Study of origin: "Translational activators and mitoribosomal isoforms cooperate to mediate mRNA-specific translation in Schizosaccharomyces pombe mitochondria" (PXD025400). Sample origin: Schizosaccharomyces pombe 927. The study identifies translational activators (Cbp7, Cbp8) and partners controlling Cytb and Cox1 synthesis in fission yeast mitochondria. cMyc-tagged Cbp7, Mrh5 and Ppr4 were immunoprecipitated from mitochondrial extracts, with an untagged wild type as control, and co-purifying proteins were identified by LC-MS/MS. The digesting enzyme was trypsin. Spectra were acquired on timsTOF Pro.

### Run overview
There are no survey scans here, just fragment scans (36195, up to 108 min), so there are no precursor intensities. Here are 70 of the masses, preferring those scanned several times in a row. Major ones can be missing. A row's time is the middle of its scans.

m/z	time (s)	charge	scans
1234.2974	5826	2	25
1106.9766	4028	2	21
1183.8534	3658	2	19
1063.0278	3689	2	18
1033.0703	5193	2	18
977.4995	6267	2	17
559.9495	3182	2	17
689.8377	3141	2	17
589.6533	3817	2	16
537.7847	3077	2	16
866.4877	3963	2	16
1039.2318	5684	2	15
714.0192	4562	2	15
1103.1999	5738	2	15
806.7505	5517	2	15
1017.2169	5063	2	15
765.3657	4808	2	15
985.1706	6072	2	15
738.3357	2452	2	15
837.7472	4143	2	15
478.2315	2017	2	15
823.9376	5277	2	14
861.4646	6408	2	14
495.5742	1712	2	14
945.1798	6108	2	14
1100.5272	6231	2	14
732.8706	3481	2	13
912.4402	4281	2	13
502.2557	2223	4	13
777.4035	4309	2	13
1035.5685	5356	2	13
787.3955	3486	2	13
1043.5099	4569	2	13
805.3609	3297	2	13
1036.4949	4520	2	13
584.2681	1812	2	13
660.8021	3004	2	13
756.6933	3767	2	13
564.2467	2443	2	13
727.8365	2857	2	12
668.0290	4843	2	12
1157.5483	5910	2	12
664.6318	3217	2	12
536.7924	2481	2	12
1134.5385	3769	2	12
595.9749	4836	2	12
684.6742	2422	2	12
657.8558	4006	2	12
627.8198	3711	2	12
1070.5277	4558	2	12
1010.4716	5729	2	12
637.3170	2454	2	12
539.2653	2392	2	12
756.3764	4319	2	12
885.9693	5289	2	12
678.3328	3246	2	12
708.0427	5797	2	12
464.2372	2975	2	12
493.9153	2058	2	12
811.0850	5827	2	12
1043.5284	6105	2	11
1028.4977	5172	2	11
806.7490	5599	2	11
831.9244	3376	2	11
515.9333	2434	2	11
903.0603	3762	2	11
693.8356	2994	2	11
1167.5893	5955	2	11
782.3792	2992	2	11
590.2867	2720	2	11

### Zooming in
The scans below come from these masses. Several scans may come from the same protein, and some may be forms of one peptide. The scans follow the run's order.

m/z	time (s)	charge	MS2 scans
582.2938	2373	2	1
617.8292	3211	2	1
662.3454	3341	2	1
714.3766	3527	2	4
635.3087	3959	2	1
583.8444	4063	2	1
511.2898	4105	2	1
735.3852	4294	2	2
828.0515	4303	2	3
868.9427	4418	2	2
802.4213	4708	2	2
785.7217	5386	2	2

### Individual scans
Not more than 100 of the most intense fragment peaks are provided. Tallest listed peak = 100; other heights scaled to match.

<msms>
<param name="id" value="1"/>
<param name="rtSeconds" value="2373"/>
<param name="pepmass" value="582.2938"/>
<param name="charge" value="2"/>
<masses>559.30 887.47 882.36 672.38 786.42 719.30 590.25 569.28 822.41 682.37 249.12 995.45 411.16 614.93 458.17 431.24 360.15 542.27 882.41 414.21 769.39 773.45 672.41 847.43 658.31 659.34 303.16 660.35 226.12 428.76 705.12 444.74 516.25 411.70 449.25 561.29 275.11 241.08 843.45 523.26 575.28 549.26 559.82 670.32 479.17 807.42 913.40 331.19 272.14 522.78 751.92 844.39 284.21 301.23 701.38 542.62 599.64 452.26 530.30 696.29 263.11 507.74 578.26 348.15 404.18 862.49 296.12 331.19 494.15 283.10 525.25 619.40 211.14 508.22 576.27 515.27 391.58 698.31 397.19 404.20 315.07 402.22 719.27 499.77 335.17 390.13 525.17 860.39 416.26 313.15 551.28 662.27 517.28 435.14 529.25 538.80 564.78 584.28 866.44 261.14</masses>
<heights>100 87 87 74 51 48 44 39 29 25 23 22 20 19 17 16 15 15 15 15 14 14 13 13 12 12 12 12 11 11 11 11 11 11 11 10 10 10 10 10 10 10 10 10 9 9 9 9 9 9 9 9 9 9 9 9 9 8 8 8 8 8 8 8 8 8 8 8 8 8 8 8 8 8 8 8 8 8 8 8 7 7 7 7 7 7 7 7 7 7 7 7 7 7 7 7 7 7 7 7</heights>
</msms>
Possible peptides:
  EFTNLQQQR	99%
Peak assignments: a(2) (249.12); y(3)-NH3 (414.21); y(3) (431.24); y(4)-NH3 (542.27); y(4) (559.30); y(5) (672.38); y(6) (786.42); b(7)-NH3 (844.39); y(7) (887.47)
Probable co-eluting peptide: AVIYEADNDR (2+, m/z 583.28): y(5) (590.25); y(6) (719.30); y(7) (882.36); y(8) (995.45)

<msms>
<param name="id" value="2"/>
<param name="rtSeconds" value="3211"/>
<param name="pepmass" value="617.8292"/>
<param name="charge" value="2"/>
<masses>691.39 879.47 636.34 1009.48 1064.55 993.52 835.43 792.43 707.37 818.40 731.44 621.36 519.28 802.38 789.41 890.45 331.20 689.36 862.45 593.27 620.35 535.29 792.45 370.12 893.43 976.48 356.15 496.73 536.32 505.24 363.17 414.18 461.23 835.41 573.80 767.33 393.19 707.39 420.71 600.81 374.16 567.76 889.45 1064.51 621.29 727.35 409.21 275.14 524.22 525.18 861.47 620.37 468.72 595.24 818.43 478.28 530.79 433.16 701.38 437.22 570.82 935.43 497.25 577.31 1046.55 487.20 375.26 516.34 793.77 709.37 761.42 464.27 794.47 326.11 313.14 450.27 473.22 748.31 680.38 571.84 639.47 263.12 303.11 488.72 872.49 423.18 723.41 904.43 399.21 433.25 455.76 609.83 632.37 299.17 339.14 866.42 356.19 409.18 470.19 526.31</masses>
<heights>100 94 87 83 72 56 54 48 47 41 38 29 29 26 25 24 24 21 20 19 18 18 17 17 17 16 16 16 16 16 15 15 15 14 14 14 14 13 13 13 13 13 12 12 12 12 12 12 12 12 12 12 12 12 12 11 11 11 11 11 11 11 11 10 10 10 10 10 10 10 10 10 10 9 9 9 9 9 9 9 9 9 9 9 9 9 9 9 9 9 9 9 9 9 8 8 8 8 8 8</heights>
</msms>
Possible peptides:
  AVANSTAANFIR	99%
Peak assignments: b(4) (356.19); y(11)-NH3++ (573.80); y(5) (620.35); y(6) (691.39); y(7) (792.43); y(8)-H2O (861.47); y(8)-NH3 (862.45); y(8) (879.47); y(9)-NH3 (976.48); y(9) (993.52); y(10)-H2O (1046.55); y(10) (1064.55)

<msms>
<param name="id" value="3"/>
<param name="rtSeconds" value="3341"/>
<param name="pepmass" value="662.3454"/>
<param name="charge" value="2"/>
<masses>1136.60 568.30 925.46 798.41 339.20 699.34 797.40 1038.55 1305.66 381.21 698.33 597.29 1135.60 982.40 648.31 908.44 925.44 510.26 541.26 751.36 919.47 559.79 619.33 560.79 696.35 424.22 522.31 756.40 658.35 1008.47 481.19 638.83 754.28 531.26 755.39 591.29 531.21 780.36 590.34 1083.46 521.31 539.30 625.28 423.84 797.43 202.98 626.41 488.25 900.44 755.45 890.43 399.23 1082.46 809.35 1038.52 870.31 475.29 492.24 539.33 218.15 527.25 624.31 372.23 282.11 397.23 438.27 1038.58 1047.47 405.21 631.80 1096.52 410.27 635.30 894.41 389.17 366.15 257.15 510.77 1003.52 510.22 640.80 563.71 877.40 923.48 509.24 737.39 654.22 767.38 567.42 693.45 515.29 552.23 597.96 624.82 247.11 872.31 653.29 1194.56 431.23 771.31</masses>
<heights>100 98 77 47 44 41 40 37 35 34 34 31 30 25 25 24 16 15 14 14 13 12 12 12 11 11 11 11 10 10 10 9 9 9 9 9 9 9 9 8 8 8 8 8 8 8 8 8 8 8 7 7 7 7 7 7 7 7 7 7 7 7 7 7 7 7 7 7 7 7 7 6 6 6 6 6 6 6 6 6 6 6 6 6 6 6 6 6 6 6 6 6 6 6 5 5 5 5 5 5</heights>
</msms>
Possible peptides:
  STPLQVTSEYAK	99%
Peak assignments: y(2) (218.15); PLQ internal (339.20); y(3) (381.21); TSEY internal (481.19); y(4)-H2O (492.24); y(4) (510.26); y(9)-H2O++ (510.77); y(10)-NH3++ (559.79); y(10)++ (568.30); y(5) (597.29); y(6) (698.33); y(7) (797.40); y(8)-NH3 (908.44); y(8) (925.46); y(9) (1038.55); y(10) (1135.60)

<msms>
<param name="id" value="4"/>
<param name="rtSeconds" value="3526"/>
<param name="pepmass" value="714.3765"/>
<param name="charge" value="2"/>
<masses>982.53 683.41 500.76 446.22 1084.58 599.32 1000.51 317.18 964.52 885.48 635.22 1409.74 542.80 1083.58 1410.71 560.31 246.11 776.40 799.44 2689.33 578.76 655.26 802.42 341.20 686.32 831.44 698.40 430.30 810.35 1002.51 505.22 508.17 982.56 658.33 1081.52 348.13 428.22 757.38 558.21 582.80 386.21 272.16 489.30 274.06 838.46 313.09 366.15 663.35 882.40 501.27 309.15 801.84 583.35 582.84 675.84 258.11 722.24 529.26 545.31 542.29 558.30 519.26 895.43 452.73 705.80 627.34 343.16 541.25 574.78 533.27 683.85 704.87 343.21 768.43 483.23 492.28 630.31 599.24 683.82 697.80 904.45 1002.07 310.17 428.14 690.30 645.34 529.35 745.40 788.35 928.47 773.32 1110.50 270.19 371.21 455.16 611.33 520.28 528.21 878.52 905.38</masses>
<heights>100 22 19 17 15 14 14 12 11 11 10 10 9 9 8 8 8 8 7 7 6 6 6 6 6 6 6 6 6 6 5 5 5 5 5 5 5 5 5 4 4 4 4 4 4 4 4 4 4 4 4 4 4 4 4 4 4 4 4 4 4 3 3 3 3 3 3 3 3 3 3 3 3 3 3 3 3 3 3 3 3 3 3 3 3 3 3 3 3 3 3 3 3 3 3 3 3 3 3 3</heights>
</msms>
Possible peptides:
  SSAVTPSDQGLLPR	99%
Peak assignments: b(3) (246.11); b(5)-H2O (428.22); b(5) (446.22); y(10)++ (542.29); y(12)++ (627.34); b(7) (630.31); y(6) (683.41); y(8) (885.48); y(9)-H2O (964.52); y(9) (982.53); y(10) (1083.58)

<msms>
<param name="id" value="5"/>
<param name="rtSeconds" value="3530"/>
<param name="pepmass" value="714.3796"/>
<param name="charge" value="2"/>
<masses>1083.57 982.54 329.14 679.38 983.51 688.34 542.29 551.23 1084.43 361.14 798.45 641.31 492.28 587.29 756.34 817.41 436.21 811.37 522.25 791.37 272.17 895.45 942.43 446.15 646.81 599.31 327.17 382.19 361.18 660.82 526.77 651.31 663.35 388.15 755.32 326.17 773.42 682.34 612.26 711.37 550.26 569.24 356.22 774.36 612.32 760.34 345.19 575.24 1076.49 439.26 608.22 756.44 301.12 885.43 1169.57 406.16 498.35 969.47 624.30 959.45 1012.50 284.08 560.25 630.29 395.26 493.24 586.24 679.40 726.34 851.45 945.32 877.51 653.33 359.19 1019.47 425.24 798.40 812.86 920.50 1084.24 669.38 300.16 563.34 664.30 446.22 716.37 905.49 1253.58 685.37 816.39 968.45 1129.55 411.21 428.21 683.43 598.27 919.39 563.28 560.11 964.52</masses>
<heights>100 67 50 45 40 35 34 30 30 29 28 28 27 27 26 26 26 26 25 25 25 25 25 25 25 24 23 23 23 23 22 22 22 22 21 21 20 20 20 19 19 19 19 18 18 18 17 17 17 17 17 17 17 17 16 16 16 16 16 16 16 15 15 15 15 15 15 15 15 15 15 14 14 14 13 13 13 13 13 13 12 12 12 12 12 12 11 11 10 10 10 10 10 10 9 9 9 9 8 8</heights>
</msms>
Same precursor as scan 4 and at about the same time. The peaks in common include that scan's b(5), y(6), y(9), y(10) and y(10)++.
Possible peptides:
  SSAVTPSDQGLLPR	90%
Peak assignments: y(2) (272.17); b(5)-H2O (428.21); b(5) (446.22); y(4) (498.35); y(10)++ (542.29); y(6) (683.43); y(7) (798.45); y(9)-H2O (964.52); y(9) (982.54); y(10) (1083.57)

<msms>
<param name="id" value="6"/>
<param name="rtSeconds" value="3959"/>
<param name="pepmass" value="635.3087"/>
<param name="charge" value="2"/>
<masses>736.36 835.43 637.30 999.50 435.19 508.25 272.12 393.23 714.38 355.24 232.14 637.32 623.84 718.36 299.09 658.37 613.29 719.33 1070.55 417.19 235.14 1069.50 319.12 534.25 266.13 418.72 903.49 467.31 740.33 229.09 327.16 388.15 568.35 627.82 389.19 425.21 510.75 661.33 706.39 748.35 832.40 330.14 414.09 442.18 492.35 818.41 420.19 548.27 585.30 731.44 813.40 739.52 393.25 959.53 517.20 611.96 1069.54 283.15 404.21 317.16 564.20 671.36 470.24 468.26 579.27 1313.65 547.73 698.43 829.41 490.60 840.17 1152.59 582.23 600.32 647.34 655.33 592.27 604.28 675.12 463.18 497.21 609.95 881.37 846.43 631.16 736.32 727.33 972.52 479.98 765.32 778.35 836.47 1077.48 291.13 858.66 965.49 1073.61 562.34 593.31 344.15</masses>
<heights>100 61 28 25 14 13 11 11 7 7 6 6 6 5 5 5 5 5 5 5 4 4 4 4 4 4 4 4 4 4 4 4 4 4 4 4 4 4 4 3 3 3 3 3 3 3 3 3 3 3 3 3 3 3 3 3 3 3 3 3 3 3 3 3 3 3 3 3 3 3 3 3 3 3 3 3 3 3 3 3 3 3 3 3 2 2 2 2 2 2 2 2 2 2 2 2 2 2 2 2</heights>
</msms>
Possible peptides:
  EAAYVVEDAFR	99%
Peak assignments: b(3) (272.12); VED internal (344.15); y(3) (393.23); b(4) (435.19); y(4) (508.25); b(5) (534.25); y(5) (637.30); y(6)-H2O (718.36); y(6)-NH3 (719.33); y(6) (736.36); y(7)-NH3 (818.41); y(7) (835.43); y(9) (1069.54); b(10)-H2O (1077.48)

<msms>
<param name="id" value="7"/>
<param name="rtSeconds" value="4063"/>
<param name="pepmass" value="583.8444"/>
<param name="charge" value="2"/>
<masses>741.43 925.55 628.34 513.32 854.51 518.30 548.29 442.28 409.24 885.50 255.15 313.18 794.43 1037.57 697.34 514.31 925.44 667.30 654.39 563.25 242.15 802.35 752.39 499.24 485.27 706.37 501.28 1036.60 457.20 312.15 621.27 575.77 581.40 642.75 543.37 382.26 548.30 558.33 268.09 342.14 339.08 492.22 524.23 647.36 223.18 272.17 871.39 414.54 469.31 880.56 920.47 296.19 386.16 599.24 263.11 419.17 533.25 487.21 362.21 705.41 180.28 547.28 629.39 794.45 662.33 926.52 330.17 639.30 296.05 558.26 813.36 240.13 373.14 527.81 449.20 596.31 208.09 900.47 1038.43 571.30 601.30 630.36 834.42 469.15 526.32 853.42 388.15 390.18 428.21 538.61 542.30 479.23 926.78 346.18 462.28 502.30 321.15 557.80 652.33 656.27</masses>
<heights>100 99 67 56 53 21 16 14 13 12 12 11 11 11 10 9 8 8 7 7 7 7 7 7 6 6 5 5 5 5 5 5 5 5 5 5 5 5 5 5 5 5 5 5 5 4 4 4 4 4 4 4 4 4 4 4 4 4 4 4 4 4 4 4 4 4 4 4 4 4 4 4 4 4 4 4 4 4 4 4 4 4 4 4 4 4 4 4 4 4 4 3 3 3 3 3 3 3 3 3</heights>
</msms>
Possible peptides:
  IQAIIDAGIPR	99%
Peak assignments: b(2) (242.15); y(2)-NH3 (255.15); y(2) (272.17); b(3) (313.18); y(7)-H2O++ (362.21); b(4)-NH3 (409.24); y(4) (442.28); y(5) (513.32); y(10)-H2O++ (518.30); y(6) (628.34); b(6) (654.39); y(7) (741.43); y(8) (854.51); y(9) (925.55)

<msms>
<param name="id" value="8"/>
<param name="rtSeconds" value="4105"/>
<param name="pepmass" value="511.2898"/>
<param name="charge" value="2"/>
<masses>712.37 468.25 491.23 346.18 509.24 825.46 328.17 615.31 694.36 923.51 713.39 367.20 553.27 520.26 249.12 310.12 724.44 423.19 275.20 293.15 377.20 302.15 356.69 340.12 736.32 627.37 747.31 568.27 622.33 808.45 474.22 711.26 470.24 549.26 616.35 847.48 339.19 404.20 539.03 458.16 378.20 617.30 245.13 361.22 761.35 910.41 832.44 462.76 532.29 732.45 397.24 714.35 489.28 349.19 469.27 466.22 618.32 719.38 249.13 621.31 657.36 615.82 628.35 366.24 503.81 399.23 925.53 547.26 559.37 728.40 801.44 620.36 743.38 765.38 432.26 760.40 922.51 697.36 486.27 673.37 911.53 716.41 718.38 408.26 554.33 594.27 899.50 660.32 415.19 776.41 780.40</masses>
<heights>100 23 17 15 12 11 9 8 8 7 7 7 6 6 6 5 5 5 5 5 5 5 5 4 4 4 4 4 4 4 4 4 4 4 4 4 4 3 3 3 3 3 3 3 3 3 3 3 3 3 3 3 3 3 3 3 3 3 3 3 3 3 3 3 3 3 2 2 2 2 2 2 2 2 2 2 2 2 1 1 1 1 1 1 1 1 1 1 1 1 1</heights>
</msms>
Possible peptides:
  VPLPFTYGK	99%
Peak assignments: PFT-H2O internal (328.17); PFT internal (346.18); y(3)-H2O (349.19); y(6)++ (356.69); y(3) (367.20); y(4) (468.25); PFTY internal (509.24); b(5) (554.33); y(5) (615.31); y(6)-H2O (694.36); y(6) (712.37); PLPFTY internal (719.38); y(7) (825.46); y(8) (922.51)

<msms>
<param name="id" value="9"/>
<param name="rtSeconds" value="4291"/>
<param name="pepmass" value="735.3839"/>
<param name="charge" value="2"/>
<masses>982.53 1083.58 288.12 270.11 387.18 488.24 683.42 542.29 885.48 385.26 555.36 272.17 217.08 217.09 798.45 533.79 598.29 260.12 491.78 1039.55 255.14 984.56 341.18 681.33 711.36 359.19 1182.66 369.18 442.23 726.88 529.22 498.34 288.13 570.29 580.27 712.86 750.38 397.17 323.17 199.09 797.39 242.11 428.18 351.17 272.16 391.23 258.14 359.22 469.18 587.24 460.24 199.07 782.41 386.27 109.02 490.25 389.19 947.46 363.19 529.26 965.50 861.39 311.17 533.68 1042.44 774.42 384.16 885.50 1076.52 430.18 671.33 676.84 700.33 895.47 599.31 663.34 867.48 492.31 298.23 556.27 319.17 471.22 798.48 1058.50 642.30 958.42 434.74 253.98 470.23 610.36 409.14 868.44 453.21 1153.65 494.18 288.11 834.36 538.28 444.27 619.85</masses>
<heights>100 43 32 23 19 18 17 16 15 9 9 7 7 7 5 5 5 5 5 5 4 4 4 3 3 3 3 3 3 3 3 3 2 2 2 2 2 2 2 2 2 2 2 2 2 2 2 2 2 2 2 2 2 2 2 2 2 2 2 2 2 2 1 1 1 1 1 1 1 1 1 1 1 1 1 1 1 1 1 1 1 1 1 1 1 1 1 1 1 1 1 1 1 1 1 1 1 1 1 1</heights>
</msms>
Against scan 5, the neutral mass is about 42.01 Da heavier. The peaks in common include that scan's y(2), y(4), y(6), y(7), y(9), y(10) and y(10)++. Moved by the same mass: scan 5's b(5) to 488.24.
Possible peptides:
  [Acetyl]-SSAVTPSDQGLLPR	99%
Peak assignments: b(2)-H2O (199.07); b(2) (217.08); y(2)-NH3 (255.14); SAV internal (258.14); a(3) (260.12); b(3)-H2O (270.11); AVT internal (272.16); y(2) (272.17); b(3) (288.12); a(4) (359.19); b(4)-H2O (369.18); y(3) (385.26); b(4) (387.18); PSDQ internal (428.18); a(5) (460.24); b(5)-H2O (470.23); b(5) (488.24); y(9)++ (491.78); y(4) (498.34); y(10)-NH3++ (533.79); y(10)++ (542.29); y(5) (555.36); PSDQGL internal (598.29); y(6) (683.42); prec-NH3++ (726.88); y(7) (798.45); y(8)-H2O (867.48); y(8)-NH3 (868.44); y(8) (885.48); y(9)-NH3 (965.50); y(9) (982.53); y(10) (1083.58); y(11) (1182.66)

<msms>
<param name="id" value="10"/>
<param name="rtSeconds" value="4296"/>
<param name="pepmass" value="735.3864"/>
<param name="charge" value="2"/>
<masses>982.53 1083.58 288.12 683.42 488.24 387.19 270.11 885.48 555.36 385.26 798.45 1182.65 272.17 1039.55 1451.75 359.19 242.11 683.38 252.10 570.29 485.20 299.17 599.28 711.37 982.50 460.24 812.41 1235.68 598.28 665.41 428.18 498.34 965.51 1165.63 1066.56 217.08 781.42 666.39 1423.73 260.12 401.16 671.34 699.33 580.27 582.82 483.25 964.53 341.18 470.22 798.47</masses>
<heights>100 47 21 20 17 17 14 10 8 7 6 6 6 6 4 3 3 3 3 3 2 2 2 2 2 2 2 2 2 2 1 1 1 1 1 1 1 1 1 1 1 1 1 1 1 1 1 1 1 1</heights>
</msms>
The same precursor as scan 9 and at about the same time. Shared peaks include scan 9's y(4), y(5), y(6), y(7), y(8), y(9), y(10) and y(11).
Possible peptides:
  [Acetyl]-SSAVTPSDQGLLPR	99%
Peak assignments: b(2) (217.08); a(3) (260.12); b(3)-H2O (270.11); y(2) (272.17); b(3) (288.12); a(4) (359.19); y(3) (385.26); b(4) (387.19); TPSD internal (401.16); PSDQ internal (428.18); a(5) (460.24); b(5)-H2O (470.22); y(9)-NH3++ (483.25); PSDQG internal (485.20); b(5) (488.24); y(4) (498.34); y(5) (555.36); y(11)-H2O++ (582.82); PSDQGL internal (598.28); y(6)-NH3 (666.39); y(6) (683.42); y(7)-NH3 (781.42); y(7) (798.45); y(8) (885.48); y(9)-NH3 (965.51); y(9) (982.53); y(10) (1083.58); y(11) (1182.65); y(12)-H2O (1235.68)

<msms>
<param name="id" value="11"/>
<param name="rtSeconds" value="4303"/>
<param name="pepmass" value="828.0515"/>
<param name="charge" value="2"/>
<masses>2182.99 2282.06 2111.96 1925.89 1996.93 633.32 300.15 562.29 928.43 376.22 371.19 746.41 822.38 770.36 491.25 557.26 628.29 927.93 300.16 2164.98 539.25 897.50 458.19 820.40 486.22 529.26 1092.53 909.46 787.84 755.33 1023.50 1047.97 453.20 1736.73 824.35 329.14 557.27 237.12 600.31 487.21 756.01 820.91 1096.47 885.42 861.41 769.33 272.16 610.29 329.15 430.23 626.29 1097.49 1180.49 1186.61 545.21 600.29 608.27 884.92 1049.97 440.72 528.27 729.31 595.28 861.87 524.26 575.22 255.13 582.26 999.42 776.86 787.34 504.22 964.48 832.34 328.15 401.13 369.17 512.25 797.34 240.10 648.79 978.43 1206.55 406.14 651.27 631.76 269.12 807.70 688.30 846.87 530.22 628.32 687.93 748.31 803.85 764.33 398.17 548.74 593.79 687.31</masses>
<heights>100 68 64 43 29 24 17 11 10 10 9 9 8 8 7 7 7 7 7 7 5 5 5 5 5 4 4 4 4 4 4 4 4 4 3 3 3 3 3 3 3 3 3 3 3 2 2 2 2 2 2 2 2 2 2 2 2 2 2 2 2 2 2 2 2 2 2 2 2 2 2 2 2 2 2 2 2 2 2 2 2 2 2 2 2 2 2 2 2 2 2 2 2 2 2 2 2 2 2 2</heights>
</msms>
Possible peptides: none found
Some peaks fit a peptide that may have been co-isolated: AEVADAASEVHSEYNYLAADTGAK (3+, m/z 828.05): b(3) (300.15); b(4) (371.19); y(4) (376.22); b(5) (486.22); y(5) (491.25); b(6) (557.26); y(6) (562.29); b(7) (628.29); y(7) (633.32); y(8) (746.41); y(9) (909.46); b(16) (1736.73); y(18) (1925.89); y(19) (1996.93); y(20) (2111.96); y(21) (2182.99); y(22) (2282.06)

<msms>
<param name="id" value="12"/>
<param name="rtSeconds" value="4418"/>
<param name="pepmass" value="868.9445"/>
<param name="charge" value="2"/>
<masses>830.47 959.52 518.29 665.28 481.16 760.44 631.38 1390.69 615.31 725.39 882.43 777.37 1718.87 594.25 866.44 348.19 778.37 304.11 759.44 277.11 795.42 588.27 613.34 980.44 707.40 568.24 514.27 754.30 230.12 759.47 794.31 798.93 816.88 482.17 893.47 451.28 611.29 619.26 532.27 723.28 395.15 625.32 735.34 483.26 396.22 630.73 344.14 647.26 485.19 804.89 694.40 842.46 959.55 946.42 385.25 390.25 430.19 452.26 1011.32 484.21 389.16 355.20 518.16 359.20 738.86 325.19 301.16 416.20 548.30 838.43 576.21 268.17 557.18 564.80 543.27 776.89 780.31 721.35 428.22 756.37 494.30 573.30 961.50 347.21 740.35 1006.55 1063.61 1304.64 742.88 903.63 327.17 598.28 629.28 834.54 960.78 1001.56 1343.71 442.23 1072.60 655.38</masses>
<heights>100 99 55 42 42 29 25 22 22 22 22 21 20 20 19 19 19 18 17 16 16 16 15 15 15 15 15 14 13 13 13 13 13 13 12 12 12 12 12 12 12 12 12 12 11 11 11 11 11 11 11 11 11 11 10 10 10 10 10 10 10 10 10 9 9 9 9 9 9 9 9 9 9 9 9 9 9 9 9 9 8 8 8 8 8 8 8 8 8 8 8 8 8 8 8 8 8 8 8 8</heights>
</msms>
Possible peptides:
  ALYSDDIEAQIQATAK	99%
Peak assignments: b(3) (348.19); IEAQ internal (442.23); YSDD internal (481.16); y(5) (518.29); y(6) (631.38); b(6)-H2O (647.26); b(6) (665.28); y(7) (759.44); y(14)++ (776.89); b(7) (778.37); y(8) (830.47); y(9) (959.52); y(10) (1072.60)

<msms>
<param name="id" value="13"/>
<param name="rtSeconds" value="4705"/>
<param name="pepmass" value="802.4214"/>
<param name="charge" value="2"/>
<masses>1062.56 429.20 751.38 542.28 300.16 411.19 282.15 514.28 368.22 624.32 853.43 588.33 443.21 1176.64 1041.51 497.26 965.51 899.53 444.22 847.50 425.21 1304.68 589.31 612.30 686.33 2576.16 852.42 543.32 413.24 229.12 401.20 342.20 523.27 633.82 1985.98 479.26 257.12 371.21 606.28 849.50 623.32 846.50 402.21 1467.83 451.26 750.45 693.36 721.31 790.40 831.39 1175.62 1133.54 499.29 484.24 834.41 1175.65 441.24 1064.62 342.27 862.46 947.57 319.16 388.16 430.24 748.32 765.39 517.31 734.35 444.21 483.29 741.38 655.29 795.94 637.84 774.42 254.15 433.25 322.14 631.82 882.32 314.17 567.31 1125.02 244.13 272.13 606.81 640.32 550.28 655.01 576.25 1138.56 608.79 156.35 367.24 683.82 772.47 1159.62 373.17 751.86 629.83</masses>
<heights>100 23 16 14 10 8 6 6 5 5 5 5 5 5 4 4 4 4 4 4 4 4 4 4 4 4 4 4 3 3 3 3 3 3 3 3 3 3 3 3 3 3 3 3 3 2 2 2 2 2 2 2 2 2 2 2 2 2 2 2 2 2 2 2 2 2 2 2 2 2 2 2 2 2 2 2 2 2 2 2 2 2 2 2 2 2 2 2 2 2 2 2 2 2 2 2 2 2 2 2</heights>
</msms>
Possible peptides:
  EAVELPLTQGDLYR	99%
Peak assignments: VE internal (229.12); b(3)-H2O (282.15); b(3) (300.16); a(4) (401.20); b(4)-H2O (411.19); AVEL internal (413.24); b(4) (429.20); y(3) (451.26); a(5) (514.28); y(9)-NH3++ (523.27); b(5) (542.28); y(10)++ (588.33); y(5)-NH3 (606.28); PLTQGD internal (612.30); y(5) (623.32); y(6)-NH3 (734.35); y(6) (751.38); y(7)-H2O (834.41); y(7) (852.42); y(8) (965.51); y(9) (1062.56); y(10) (1175.65); y(11) (1304.68)

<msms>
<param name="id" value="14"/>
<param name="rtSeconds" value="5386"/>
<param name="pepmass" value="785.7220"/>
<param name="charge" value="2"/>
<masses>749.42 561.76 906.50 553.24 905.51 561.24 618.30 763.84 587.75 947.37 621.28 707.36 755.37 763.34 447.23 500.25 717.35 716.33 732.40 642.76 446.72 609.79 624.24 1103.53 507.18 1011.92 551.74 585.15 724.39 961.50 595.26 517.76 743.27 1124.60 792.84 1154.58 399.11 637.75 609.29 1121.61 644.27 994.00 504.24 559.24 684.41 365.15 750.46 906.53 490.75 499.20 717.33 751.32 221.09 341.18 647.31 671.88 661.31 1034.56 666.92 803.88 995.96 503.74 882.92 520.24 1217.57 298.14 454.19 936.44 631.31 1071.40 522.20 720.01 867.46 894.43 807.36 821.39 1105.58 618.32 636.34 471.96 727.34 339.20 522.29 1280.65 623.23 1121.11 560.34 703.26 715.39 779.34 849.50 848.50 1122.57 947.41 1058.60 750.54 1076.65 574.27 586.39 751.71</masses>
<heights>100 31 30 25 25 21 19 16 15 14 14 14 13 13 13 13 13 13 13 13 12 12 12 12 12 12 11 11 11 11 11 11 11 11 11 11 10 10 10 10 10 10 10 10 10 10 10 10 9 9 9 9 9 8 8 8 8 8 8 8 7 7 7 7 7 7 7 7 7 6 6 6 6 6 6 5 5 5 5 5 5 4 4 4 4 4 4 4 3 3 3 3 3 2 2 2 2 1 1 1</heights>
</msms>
Possible peptides: unassigned

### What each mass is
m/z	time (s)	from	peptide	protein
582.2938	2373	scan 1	EFTNLQQQR	puf6
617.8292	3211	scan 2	AVANSTAANFIR	rpt3
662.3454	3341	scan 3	STPLQVTSEYAK	SPAC17A2.02c
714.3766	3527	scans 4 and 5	SSAVTPSDQGLLPR	SPAC17A2.02c
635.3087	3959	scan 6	EAAYVVEDAFR	puf6
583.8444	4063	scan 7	IQAIIDAGIPR	cut15
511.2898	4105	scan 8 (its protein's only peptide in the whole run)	VPLPFTYGK	mug178 (rests on one peptide)
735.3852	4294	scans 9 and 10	[Acetyl]-SSAVTPSDQGLLPR	SPAC17A2.02c
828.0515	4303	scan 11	unknown	-
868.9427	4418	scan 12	ALYSDDIEAQIQATAK	cut15
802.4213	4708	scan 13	EAVELPLTQGDLYR	rpt3
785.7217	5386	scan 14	unknown	-

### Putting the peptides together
- Scans 1 and 6: 2 peptides of Pumilio homology domain family member 6 (puf6, Q9UU76). These scans cover residues 246-265 of its 642 residues.
- Scans 2 and 13: 2 peptides of 26S proteasome regulatory subunit 6B homolog (rpt3, O74894). These scans cover residues 148-161 and 187-198 of its 389 residues.
- Scans 3, 4, 5, 9 and 10: 2 peptides of Uncharacterized TLC domain-containing protein C17A2.02c (SPAC17A2.02c, O13752). These scans cover residues 2-15 and 276-287 of its 290 residues.
- Scans 7 and 12: 2 peptides of Importin subunit alpha-1 (cut15, O14063). These scans cover residues 86-101 and 283-293 of its 542 residues.